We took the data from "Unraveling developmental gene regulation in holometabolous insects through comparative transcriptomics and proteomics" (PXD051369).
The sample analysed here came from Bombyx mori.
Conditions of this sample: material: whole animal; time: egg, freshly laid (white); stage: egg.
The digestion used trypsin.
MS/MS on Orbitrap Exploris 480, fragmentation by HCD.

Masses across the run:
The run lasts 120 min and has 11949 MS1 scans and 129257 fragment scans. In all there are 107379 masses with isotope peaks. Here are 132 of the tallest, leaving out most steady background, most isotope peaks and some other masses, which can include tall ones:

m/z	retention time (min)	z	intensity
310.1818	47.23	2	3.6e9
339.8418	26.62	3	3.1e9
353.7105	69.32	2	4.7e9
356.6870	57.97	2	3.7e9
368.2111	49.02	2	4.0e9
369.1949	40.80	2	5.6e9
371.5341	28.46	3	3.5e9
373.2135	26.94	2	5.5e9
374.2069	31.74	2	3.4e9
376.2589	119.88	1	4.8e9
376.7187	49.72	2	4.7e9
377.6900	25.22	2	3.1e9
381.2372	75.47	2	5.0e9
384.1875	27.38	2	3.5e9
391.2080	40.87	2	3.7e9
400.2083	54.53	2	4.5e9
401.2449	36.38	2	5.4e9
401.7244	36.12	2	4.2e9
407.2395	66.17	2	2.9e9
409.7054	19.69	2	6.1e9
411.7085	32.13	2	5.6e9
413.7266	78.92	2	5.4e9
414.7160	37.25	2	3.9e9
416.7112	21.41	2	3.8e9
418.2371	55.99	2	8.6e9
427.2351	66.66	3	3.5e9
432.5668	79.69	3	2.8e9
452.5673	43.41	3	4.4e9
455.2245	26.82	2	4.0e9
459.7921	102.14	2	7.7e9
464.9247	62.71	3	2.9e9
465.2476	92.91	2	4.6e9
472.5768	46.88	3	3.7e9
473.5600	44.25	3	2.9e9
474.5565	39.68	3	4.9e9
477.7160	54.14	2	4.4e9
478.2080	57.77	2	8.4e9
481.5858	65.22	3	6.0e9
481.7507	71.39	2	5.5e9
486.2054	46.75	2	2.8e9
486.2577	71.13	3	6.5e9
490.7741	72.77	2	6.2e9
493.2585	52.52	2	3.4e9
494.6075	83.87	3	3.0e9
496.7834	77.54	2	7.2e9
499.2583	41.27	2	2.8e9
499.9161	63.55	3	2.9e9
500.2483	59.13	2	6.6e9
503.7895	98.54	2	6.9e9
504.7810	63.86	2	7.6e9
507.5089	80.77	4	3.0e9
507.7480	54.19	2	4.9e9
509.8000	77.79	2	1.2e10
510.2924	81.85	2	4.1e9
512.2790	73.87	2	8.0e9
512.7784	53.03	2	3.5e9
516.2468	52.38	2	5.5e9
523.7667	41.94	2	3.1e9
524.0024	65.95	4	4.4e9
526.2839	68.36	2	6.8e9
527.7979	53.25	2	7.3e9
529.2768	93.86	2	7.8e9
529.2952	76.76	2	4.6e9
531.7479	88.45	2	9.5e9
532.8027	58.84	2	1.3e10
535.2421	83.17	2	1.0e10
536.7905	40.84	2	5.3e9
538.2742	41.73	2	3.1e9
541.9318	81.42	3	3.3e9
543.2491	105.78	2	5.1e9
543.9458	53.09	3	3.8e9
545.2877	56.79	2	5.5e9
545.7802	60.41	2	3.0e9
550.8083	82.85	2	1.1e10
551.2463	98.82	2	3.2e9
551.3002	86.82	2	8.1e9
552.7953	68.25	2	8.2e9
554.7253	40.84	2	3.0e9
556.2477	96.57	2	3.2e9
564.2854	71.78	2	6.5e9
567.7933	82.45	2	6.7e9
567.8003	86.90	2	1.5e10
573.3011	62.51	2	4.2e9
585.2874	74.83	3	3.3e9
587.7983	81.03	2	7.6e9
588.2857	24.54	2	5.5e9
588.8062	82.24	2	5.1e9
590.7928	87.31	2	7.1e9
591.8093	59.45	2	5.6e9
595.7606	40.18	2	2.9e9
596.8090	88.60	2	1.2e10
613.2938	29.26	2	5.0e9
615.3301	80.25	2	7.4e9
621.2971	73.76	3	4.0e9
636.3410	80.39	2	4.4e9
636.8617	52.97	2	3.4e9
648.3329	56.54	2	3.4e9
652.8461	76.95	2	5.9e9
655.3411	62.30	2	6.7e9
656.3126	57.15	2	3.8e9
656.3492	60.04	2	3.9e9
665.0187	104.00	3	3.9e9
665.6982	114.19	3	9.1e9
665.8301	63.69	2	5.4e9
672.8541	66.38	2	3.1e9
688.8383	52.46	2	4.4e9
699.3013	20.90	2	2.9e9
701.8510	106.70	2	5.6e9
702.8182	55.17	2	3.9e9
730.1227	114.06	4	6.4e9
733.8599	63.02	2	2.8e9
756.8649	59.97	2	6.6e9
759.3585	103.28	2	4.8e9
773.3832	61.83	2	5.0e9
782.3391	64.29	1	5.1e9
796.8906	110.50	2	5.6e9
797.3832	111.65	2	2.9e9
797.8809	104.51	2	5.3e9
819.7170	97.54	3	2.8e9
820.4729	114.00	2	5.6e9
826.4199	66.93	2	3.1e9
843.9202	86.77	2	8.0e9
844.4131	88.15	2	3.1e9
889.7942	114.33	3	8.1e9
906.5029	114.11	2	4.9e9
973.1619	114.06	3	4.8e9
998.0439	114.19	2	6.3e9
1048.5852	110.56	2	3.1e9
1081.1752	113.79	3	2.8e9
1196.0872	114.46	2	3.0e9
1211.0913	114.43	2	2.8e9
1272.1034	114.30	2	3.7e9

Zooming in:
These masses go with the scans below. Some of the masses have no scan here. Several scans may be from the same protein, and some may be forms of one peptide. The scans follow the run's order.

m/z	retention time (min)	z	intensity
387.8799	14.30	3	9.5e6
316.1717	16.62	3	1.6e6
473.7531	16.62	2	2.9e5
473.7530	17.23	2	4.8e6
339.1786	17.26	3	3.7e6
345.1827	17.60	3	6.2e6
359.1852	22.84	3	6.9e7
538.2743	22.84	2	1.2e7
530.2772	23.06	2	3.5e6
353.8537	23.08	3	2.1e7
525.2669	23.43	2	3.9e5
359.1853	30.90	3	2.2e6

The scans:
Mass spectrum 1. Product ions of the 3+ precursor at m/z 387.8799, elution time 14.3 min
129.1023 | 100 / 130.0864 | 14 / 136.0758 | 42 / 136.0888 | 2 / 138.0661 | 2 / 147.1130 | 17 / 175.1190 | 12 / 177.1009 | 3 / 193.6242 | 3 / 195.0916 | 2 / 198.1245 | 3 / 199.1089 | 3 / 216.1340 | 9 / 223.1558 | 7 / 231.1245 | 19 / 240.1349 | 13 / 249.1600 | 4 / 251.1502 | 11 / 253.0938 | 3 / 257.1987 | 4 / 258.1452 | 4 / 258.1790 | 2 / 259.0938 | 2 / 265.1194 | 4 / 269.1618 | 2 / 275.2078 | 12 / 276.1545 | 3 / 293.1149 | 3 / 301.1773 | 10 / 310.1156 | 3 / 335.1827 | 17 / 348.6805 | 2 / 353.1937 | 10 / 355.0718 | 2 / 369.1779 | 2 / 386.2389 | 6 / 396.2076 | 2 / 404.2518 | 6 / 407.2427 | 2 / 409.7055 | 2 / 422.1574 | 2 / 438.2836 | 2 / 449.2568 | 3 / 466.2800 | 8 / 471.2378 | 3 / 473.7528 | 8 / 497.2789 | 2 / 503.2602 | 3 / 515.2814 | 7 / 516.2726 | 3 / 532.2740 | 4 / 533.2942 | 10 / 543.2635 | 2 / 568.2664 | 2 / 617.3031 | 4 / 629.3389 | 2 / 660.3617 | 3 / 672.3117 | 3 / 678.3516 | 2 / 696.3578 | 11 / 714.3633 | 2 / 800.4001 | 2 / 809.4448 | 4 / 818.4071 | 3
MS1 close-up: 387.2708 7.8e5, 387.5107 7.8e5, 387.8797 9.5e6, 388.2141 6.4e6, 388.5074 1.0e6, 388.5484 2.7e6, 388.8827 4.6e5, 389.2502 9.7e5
Plausible peptides:
1. SKHLYEEKK | secure, 99%
Source protein: Low molecular mass lipoprotein 3 (LP3, Q00802) (or a close relative)
Explained peaks: 129.1023 is y(1)-H2O, 130.0864 is y(1)-NH3, 136.0758 is Imm-Y, 147.1130 is y(1), 177.1009 is b(3)(2+), 193.6242 is y(3)-H2O(2+), 198.1245 is b(2)-H2O, 199.1089 is b(2)-NH3, 216.1340 is b(2), 223.1558 is internal HL-CO, 251.1502 is internal HL, 257.1987 is y(2)-H2O, 258.1452 is y(4)-H2O(2+), 258.1790 is y(2)-NH3, 259.0938 is internal EE, 265.1194 is internal YE-CO, 275.2078 is y(2), 293.1149 is internal YE, 335.1827 is b(3)-H2O, 348.6805 is y(5)(2+), 353.1937 is b(3), 386.2389 is y(3)-H2O, 404.2518 is y(3), 422.1574 is internal YEE, 438.2836 is a(4), 449.2568 is b(4)-NH3, 466.2800 is b(4), 473.7528 is y(7)(2+), 515.2814 is y(4)-H2O, 516.2726 is y(4)-NH3, 533.2942 is y(4), 629.3389 is b(5), 678.3516 is y(5)-H2O, 696.3578 is y(5), 809.4448 is y(6)

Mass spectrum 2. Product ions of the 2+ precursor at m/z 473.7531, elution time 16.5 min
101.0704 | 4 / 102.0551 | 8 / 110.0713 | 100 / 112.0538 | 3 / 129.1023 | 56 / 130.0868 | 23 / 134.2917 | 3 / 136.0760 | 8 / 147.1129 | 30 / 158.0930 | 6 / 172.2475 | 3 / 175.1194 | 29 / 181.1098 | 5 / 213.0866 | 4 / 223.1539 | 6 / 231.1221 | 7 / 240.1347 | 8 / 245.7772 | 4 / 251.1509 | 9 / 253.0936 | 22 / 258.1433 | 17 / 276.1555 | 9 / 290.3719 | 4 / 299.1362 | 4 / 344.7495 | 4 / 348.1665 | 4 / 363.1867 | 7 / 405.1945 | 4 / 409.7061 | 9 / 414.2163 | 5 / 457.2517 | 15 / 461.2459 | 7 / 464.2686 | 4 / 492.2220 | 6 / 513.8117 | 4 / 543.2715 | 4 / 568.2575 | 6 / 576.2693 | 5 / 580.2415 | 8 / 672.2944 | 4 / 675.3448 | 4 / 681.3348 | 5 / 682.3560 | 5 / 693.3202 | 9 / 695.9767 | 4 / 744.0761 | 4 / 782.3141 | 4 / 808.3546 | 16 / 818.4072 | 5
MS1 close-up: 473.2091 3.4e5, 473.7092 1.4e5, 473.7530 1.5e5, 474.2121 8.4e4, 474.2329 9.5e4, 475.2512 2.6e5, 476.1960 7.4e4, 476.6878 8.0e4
Plausible peptides:
1. KHLYEEK | secure, 99%
Source protein: Low molecular mass lipoprotein 3 (LP3, Q00802) (or a close relative)
Explained peaks: 102.0551 is Imm-E, 110.0713 is Imm-H, 129.1023 is y(1)-H2O, 130.0868 is y(1)-NH3, 136.0760 is Imm-Y, 147.1129 is y(1), 223.1539 is internal HL-CO, 251.1509 is internal HL, 258.1433 is y(2)-H2O, 276.1555 is y(2), 405.1945 is y(3), 409.7061 is y(6)(2+), 414.2163 is internal HLY, 568.2575 is y(4), 681.3348 is y(5), 818.4072 is y(6)

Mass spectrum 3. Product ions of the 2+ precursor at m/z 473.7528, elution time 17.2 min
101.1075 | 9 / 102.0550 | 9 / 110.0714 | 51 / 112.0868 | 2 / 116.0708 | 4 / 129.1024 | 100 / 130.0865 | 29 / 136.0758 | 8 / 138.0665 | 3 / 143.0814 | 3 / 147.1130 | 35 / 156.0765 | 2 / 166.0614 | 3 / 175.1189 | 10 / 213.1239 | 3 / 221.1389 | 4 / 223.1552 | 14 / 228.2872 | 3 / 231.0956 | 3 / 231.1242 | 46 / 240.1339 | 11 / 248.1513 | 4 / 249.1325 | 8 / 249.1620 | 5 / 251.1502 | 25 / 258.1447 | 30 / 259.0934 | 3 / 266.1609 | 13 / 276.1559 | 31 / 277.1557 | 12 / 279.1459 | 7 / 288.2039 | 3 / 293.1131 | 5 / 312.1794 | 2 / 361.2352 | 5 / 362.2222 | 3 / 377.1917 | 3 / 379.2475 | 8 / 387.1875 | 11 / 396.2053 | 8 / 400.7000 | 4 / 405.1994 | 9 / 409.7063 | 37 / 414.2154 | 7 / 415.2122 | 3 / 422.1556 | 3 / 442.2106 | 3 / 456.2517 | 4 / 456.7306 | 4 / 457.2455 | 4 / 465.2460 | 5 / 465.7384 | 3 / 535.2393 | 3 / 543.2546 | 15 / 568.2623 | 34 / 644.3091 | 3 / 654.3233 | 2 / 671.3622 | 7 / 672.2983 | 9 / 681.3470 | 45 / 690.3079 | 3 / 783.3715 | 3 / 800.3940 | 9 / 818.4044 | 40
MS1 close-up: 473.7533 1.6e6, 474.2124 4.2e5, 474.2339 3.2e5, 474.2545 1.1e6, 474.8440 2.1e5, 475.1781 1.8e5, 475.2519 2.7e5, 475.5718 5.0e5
Same precursor as scan 2. The peaks in common include scan 2's y(1), y(2), y(3), y(4), y(5), y(6) and y(6)(2+).
Plausible peptides:
1. KHLYEEK | secure, 99%
Source protein: Low molecular mass lipoprotein 3 (LP3, Q00802) (or a close relative)
Explained peaks: 101.1075 is a(1), 102.0550 is Imm-E, 110.0714 is Imm-H, 129.1024 is y(1)-H2O, 130.0865 is y(1)-NH3, 136.0758 is Imm-Y, 147.1130 is y(1), 223.1552 is internal HL-CO, 231.0956 is internal EE-CO, 248.1513 is b(2)-H2O, 249.1325 is b(2)-NH3, 249.1620 is internal LY-CO, 251.1502 is internal HL, 258.1447 is y(2)-H2O, 259.0934 is internal EE, 266.1609 is b(2), 276.1559 is y(2), 277.1557 is internal LY, 293.1131 is internal YE, 361.2352 is b(3)-H2O, 362.2222 is b(3)-NH3, 379.2475 is b(3), 387.1875 is y(3)-H2O, 400.7000 is b(6)(2+), 405.1994 is y(3), 409.7063 is y(6)(2+), 414.2154 is internal HLY, 422.1556 is internal YEE, 535.2393 is internal LYEE, 543.2546 is internal HLYE, 568.2623 is y(4), 654.3233 is b(5)-NH3, 681.3470 is y(5), 783.3715 is b(6)-NH3, 800.3940 is b(6), 818.4044 is y(6)

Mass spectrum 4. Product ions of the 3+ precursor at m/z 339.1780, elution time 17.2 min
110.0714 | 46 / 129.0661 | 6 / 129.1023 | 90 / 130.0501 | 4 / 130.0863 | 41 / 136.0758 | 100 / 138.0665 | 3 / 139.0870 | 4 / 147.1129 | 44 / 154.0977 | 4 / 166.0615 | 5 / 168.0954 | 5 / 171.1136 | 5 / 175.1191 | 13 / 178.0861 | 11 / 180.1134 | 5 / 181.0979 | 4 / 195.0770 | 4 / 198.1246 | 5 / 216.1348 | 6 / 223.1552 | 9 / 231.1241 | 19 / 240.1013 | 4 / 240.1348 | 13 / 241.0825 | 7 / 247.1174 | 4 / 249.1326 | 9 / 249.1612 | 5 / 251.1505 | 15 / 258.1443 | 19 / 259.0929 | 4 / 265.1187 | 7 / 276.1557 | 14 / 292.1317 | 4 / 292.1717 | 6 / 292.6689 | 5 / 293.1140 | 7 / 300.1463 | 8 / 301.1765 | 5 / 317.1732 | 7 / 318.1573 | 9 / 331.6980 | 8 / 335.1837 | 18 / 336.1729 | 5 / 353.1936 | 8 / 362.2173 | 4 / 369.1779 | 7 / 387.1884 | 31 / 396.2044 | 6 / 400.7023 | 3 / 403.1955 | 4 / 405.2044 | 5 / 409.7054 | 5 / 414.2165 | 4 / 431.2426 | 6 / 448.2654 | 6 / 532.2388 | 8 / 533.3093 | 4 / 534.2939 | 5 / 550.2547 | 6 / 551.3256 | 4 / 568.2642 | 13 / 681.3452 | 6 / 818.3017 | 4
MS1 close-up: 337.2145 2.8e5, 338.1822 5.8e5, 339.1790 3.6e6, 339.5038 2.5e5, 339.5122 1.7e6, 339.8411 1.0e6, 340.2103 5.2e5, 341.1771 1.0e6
Compared with scan 2, this peptide measures about 69.02 Da heavier. Recurring here: scan 2's y(1), y(2), y(3), y(4), y(5) and y(6)(2+).
Plausible peptides:
1. S[Dehydrated]KHLYEEK | probable, 90%
Source protein: Low molecular mass lipoprotein 3 (LP3, Q00802) (or a close relative)
Explained peaks: 110.0714 is Imm-H, 129.1023 is y(1)-H2O, 130.0863 is y(1)-NH3, 136.0758 is Imm-Y, 147.1129 is y(1), 168.0954 is b(3)(2+), 180.1134 is b(2)-H2O, 181.0979 is b(2)-NH3, 198.1246 is b(2), 223.1552 is internal HL-CO, 241.0825 is internal EE-H2O, 251.1505 is internal HL, 258.1443 is y(2)-H2O, 259.0929 is internal EE, 265.1187 is internal YE-CO, 276.1557 is y(2), 293.1140 is internal YE, 317.1732 is b(3)-H2O, 318.1573 is b(3)-NH3, 335.1837 is b(3), 387.1884 is y(3)-H2O, 400.7023 is y(6)-H2O(2+), 405.2044 is y(3), 409.7054 is y(6)(2+), 414.2165 is internal HLY, 431.2426 is b(4)-NH3, 448.2654 is b(4), 550.2547 is y(4)-H2O, 568.2642 is y(4), 681.3452 is y(5)

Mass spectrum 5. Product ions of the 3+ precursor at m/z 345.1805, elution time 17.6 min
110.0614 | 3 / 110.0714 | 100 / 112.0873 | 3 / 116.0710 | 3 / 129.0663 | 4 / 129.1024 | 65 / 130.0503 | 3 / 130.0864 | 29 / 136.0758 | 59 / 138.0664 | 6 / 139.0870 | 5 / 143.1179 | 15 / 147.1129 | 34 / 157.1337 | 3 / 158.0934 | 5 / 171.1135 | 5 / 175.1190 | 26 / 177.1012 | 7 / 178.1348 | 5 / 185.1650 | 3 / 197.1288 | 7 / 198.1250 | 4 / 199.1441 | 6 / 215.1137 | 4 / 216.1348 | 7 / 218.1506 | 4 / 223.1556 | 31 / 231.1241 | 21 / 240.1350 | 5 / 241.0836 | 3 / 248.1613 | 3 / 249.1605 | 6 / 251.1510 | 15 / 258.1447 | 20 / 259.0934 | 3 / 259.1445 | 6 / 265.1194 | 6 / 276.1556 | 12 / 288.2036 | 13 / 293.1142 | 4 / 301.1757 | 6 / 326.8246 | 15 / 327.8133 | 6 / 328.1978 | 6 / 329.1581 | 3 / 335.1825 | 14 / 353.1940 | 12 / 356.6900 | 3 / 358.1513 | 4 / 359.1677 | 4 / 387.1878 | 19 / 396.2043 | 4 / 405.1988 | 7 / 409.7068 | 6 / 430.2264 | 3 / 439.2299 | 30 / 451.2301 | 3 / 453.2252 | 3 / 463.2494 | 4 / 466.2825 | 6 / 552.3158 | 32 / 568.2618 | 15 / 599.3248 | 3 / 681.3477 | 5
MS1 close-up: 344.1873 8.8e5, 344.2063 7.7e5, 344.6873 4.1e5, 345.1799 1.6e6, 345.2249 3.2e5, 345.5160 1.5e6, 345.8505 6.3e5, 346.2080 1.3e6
Against scan 4, this peptide measures about 18.01 Da heavier. The peaks in common include scan 4's y(1), y(2), y(3), y(4), y(5) and y(6)(2+). Moved by the same mass, divided by the ion's charge: scan 4's b(2) to 216.1348, b(3) to 353.1940, b(3)(2+) to 177.1012, b(4) to 466.2825.
Plausible peptides:
1. SKHLYEEK | secure, 99%
Source protein: Low molecular mass lipoprotein 3 (LP3, Q00802) (or a close relative)
Explained peaks: 110.0714 is Imm-H, 129.1024 is y(1)-H2O, 130.0864 is y(1)-NH3, 136.0758 is Imm-Y, 147.1129 is y(1), 177.1012 is b(3)(2+), 198.1250 is b(2)-H2O, 216.1348 is b(2), 223.1556 is internal HL-CO, 241.0836 is internal EE-H2O, 251.1510 is internal HL, 258.1447 is y(2)-H2O, 259.0934 is internal EE, 265.1194 is internal YE-CO, 276.1556 is y(2), 293.1142 is internal YE, 335.1825 is b(3)-H2O, 353.1940 is b(3), 387.1878 is y(3)-H2O, 405.1988 is y(3), 409.7068 is y(6)(2+), 466.2825 is b(4), 568.2618 is y(4), 681.3477 is y(5)

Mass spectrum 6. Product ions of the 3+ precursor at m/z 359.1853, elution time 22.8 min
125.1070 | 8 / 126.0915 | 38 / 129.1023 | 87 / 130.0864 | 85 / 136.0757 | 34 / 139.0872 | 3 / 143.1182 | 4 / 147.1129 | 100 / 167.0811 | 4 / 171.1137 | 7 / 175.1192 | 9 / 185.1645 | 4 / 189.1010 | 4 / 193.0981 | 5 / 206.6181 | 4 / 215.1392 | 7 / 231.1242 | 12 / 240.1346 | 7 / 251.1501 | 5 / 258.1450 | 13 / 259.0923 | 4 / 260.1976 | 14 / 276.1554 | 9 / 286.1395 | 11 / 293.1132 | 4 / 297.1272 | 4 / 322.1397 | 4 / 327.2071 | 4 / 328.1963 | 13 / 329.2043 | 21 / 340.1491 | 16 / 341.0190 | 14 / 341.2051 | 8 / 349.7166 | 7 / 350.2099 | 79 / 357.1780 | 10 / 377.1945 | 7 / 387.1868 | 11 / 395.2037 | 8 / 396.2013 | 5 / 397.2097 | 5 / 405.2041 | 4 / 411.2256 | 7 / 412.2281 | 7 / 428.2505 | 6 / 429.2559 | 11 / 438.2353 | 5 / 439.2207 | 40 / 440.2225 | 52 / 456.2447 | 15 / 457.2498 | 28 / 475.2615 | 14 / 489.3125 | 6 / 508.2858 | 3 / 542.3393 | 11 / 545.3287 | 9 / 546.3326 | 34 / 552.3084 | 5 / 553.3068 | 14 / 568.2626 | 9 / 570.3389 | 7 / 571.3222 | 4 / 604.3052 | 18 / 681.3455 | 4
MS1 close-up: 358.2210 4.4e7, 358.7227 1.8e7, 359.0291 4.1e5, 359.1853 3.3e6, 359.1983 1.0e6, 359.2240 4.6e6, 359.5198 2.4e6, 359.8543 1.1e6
Plausible peptides:
1. SK[Acetyl]HLYEEK | outside chance, 30%
2. [Acetyl]-SKHLYEEK | outside chance, 25%
3. other | uncertain, 45%
The fragments leave the site open.
Source protein: Low molecular mass lipoprotein 3 (LP3, Q00802) (or a close relative), if the peptide is right
Explained peaks (best match): 126.0915 is Imm-K(ac)-NH3, 129.1023 is y(1)-H2O, 130.0864 is y(1)-NH3, 136.0757 is Imm-Y, 143.1182 is Imm-K(ac), 147.1129 is y(1), 189.1010 is b(3)-H2O(2+), 240.1346 is b(2)-H2O, 258.1450 is b(2), 276.1554 is y(2), 377.1945 is b(3)-H2O, 387.1868 is y(3)-H2O, 395.2037 is b(3), 508.2858 is b(4), 568.2626 is y(4), 681.3455 is y(5)

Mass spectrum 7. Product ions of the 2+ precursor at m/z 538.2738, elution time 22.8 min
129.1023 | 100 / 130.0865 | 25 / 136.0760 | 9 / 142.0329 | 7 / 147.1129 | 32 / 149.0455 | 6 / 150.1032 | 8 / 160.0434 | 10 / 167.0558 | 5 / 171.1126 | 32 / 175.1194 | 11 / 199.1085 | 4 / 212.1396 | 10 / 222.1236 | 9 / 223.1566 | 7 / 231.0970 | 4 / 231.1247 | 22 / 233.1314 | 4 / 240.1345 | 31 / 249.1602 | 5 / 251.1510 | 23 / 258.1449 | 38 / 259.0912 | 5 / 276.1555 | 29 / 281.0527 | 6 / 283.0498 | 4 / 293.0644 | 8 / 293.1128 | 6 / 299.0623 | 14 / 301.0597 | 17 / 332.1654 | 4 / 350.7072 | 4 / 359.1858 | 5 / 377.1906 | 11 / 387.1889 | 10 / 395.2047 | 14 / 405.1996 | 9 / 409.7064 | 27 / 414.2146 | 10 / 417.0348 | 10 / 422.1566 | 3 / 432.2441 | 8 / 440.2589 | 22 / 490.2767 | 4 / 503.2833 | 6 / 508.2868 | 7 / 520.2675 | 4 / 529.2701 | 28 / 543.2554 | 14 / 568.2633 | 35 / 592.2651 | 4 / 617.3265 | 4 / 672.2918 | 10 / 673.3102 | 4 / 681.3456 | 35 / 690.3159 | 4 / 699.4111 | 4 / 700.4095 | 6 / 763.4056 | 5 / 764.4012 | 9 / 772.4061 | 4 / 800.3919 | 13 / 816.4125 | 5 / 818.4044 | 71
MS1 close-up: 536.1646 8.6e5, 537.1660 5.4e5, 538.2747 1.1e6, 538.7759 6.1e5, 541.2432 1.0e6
Relative to scan 5, this peptide measures about 42.01 Da heavier. The peaks in common include that scan's y(1), y(2), y(3), y(4), y(5) and y(6)(2+). Shifted by that mass: scan 5's b(2) to 258.1449, b(3) to 395.2047, b(4) to 508.2868.
Plausible peptides:
1. [Acetyl]-SKHLYEEK | favoured, 65%
2. SK[Acetyl]HLYEEK | outside chance, 20%
The fragments leave the site open.
Source protein: Low molecular mass lipoprotein 3 (LP3, Q00802) (or a close relative)
Explained peaks (best match): 129.1023 is y(1)-H2O, 130.0865 is y(1)-NH3, 136.0760 is Imm-Y, 147.1129 is y(1), 223.1566 is internal HL-CO, 231.0970 is internal EE-CO, 240.1345 is b(2)-H2O, 251.1510 is internal HL, 258.1449 is b(2), 259.0912 is internal EE, 276.1555 is y(2), 293.1128 is internal YE, 377.1906 is b(3)-H2O, 387.1889 is y(3)-H2O, 395.2047 is b(3), 405.1996 is y(3), 409.7064 is y(6)(2+), 414.2146 is internal HLY, 422.1566 is internal YEE, 490.2767 is b(4)-H2O, 508.2868 is b(4), 529.2701 is p-H2O(2+), 543.2554 is internal HLYE, 568.2633 is y(4), 681.3456 is y(5), 800.3919 is b(6), 818.4044 is y(6)

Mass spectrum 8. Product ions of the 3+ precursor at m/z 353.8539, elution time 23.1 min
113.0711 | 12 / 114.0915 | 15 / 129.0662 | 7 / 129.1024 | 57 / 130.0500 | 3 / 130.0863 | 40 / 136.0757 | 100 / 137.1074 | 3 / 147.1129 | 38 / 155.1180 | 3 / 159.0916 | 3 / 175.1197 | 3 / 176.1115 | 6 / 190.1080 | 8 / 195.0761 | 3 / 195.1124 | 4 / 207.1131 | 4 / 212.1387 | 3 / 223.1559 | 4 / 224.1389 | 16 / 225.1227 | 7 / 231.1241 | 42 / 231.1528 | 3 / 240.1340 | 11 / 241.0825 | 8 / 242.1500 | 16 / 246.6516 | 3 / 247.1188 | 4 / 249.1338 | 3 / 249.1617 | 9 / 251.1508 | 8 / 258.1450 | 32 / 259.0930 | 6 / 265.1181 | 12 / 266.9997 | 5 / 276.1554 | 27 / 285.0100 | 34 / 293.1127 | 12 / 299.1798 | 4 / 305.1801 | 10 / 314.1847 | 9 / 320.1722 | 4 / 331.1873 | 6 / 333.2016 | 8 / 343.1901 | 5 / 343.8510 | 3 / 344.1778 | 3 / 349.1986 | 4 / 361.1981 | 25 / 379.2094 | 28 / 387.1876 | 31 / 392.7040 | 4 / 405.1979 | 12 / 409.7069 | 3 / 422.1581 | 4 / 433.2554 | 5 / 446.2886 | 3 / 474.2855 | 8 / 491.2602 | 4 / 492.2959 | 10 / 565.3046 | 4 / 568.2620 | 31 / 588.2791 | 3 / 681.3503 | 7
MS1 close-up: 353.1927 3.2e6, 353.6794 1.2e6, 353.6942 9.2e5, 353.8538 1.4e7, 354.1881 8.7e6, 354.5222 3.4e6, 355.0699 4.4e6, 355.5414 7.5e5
Against scan 5, the neutral mass is about 26.02 Da heavier. Recurring here: scan 5's y(1), y(2), y(3), y(4), y(5) and y(6)(2+). Shifted by that mass, divided by the ion's charge: that scan's b(2) to 242.1500, b(3) to 379.2094, b(3)(2+) to 190.1080, b(4) to 492.2959.
Plausible peptides:
1. [Delta:H(2)C(2)]-SKHLYEEK | probable, 85%
2. other | outside chance, 15%
Source protein: Low molecular mass lipoprotein 3 (LP3, Q00802) (or a close relative)
Explained peaks: 129.1024 is y(1)-H2O, 130.0863 is y(1)-NH3, 136.0757 is Imm-Y, 147.1129 is y(1), 190.1080 is b(3)(2+), 223.1559 is internal HL-CO, 224.1389 is b(2)-H2O, 225.1227 is b(2)-NH3, 241.0825 is internal EE-H2O, 242.1500 is b(2), 246.6516 is b(4)(2+), 251.1508 is internal HL, 258.1450 is y(2)-H2O, 259.0930 is internal EE, 265.1181 is internal YE-CO, 276.1554 is y(2), 293.1127 is internal YE, 361.1981 is b(3)-H2O, 379.2094 is b(3), 387.1876 is y(3)-H2O, 392.7040 is b(6)(2+), 405.1979 is y(3), 409.7069 is y(6)(2+), 422.1581 is internal YEE, 474.2855 is b(4)-H2O, 492.2959 is b(4), 568.2620 is y(4), 681.3503 is y(5)

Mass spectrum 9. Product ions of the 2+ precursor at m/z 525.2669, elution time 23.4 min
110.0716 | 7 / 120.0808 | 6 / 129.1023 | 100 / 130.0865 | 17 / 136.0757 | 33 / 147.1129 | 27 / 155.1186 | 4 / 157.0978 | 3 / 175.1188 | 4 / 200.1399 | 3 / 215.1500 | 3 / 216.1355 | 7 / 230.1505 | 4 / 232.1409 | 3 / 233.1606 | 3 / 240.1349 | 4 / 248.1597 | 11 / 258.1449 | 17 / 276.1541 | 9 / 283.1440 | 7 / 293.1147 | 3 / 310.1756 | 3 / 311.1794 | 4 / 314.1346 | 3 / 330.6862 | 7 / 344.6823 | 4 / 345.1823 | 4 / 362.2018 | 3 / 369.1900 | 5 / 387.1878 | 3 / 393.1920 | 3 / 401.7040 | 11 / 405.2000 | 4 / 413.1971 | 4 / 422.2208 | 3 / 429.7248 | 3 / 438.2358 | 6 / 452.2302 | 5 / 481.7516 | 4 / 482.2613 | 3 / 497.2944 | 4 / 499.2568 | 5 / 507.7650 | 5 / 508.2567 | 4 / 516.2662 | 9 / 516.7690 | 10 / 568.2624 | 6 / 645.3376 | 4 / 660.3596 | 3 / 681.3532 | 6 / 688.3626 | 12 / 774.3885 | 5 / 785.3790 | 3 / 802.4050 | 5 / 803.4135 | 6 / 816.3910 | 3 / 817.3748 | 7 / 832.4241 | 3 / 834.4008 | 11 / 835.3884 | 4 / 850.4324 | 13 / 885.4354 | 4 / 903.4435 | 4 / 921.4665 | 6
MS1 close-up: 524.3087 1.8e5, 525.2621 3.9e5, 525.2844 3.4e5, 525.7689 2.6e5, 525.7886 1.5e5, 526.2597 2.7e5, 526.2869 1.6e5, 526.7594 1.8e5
Against scan 5, this peptide measures about 16.00 Da heavier. Shared peaks include that scan's b(2), y(1), y(2), y(3), y(4) and y(5). Moved by the same mass: that scan's b(3) to 369.1900.
Plausible peptides:
1. SKH[Oxidation]LYEEK | probable, 90%
Source protein: Low molecular mass lipoprotein 3 (LP3, Q00802) (or a close relative)
Explained peaks: 110.0716 is Imm-H, 129.1023 is y(1)-H2O, 130.0865 is y(1)-NH3, 136.0757 is Imm-Y, 147.1129 is y(1), 216.1355 is b(2), 258.1449 is y(2)-H2O, 276.1541 is y(2), 369.1900 is b(3), 387.1878 is y(3)-H2O, 405.2000 is y(3), 481.7516 is y(7)(2+), 516.2662 is p-H2O(2+), 516.7690 is p-H2O(2+)+i, 568.2624 is y(4), 645.3376 is b(5), 681.3532 is y(5), 774.3885 is b(6), 816.3910 is y(6)-H2O, 817.3748 is y(6)-NH3, 834.4008 is y(6)

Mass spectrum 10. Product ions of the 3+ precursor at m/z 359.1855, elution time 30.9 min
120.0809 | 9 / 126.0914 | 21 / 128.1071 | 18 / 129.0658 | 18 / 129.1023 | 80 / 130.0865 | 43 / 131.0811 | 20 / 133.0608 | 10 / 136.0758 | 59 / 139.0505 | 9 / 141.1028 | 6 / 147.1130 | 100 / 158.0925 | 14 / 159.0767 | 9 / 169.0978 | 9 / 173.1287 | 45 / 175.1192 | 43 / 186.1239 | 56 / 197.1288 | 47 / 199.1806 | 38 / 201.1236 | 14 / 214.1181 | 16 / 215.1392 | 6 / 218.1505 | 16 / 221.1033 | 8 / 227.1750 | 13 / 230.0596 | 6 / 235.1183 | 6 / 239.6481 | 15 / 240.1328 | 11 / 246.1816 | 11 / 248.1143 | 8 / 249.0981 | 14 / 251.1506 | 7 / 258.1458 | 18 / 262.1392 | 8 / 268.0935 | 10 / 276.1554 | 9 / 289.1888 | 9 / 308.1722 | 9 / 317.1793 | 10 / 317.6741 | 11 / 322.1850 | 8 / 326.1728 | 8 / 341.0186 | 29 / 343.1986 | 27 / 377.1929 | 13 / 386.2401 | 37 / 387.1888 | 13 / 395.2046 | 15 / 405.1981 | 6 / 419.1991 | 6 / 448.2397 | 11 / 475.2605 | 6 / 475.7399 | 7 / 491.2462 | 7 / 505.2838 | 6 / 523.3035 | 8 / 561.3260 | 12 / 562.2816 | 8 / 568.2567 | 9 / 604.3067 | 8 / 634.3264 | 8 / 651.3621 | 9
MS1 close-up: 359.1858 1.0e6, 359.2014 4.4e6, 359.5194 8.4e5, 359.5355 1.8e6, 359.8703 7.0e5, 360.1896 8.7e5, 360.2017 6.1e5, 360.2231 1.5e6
Relative to scan 5, this peptide measures about 42.02 Da heavier. Recurring here: scan 5's y(1), y(2), y(3) and y(4). Moved by the same mass: scan 5's b(2) to 258.1458, b(3) to 395.2046.
Plausible peptides:
1. [Acetyl]-SKHLYEEK | uncertain, 55%
2. SK[Acetyl]HLYEEK | outside chance, 30%
3. other | outside chance, 15%
The fragments leave the site open.
Source protein: Low molecular mass lipoprotein 3 (LP3, Q00802) (or a close relative)
Explained peaks (best match): 129.1023 is y(1)-H2O, 130.0865 is y(1)-NH3, 136.0758 is Imm-Y, 147.1130 is y(1), 240.1328 is b(2)-H2O, 258.1458 is b(2), 276.1554 is y(2), 377.1929 is b(3)-H2O, 387.1888 is y(3)-H2O, 395.2046 is b(3), 405.1981 is y(3), 568.2567 is y(4)

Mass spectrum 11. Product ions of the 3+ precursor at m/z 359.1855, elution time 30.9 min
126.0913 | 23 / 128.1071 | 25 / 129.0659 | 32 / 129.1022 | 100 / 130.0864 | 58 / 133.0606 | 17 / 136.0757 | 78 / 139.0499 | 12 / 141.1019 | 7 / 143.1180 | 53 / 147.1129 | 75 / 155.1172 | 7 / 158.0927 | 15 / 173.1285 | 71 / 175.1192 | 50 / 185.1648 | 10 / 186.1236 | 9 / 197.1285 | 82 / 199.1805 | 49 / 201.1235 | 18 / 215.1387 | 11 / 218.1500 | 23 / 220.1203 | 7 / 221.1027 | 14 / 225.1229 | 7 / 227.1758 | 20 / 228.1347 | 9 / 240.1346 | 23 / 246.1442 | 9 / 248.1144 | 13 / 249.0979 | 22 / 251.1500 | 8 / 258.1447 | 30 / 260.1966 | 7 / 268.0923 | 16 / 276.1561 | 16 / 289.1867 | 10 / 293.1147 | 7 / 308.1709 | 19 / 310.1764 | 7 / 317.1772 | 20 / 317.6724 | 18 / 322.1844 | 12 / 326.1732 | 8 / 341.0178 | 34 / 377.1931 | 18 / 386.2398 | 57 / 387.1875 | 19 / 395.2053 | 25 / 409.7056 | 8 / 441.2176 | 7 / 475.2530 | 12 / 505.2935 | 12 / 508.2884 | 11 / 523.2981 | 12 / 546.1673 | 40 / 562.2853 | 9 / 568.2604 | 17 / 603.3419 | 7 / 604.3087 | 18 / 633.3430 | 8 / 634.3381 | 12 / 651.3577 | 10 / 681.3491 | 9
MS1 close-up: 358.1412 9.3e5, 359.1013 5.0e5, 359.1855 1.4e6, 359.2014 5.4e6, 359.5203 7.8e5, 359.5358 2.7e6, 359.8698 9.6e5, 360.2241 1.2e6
Relative to scan 5, this peptide measures about 42.02 Da heavier. Recurring here: scan 5's y(1), y(2), y(4), y(5) and y(6)(2+). Shifted by that mass: that scan's b(2) to 258.1447, b(3) to 395.2053, b(4) to 508.2884.
Plausible peptides:
1. [Acetyl]-SKHLYEEK | favoured, 75%
2. SK[Acetyl]HLYEEK | outside chance, 15%
The fragments leave the site open.
Source protein: Low molecular mass lipoprotein 3 (LP3, Q00802) (or a close relative)
Explained peaks (best match): 129.1022 is y(1)-H2O, 130.0864 is y(1)-NH3, 136.0757 is Imm-Y, 147.1129 is y(1), 240.1346 is b(2)-H2O, 258.1447 is b(2), 276.1561 is y(2), 377.1931 is b(3)-H2O, 387.1875 is y(3)-H2O, 395.2053 is b(3), 409.7056 is y(6)(2+), 508.2884 is b(4), 568.2604 is y(4), 681.3491 is y(5)

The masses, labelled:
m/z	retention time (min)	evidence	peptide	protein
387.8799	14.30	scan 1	SKHLYEEKK	LP3 (or a close relative)
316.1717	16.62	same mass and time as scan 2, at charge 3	KHLYEEK	LP3 (or a close relative)
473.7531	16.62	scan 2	KHLYEEK	LP3 (or a close relative)
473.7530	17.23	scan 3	KHLYEEK	LP3 (or a close relative)
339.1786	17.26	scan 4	S[Dehydrated]KHLYEEK	LP3 (or a close relative)
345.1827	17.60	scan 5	SKHLYEEK	LP3 (or a close relative)
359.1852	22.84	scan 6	SK[Acetyl]HLYEEK (only a guess)	LP3 (or a close relative), if the peptide is right
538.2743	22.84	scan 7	[Acetyl]-SKHLYEEK (site uncertain)	LP3 (or a close relative)
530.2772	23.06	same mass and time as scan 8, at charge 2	[Delta:H(2)C(2)]-SKHLYEEK	LP3 (or a close relative)
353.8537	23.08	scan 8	[Delta:H(2)C(2)]-SKHLYEEK	LP3 (or a close relative)
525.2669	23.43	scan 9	SKH[Oxidation]LYEEK	LP3 (or a close relative)
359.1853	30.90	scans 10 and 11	[Acetyl]-SKHLYEEK (site uncertain)	LP3 (or a close relative)

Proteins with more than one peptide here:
- Scans 1, 2, 3, 4, 5, 7, 8, 9, 10 and 11: 3 peptides of Low molecular mass lipoprotein 3 (LP3, Q00802). These scans cover residues 47-55 of its 256 residues. Each could also come from a close relative. Scan 6 may belong here too.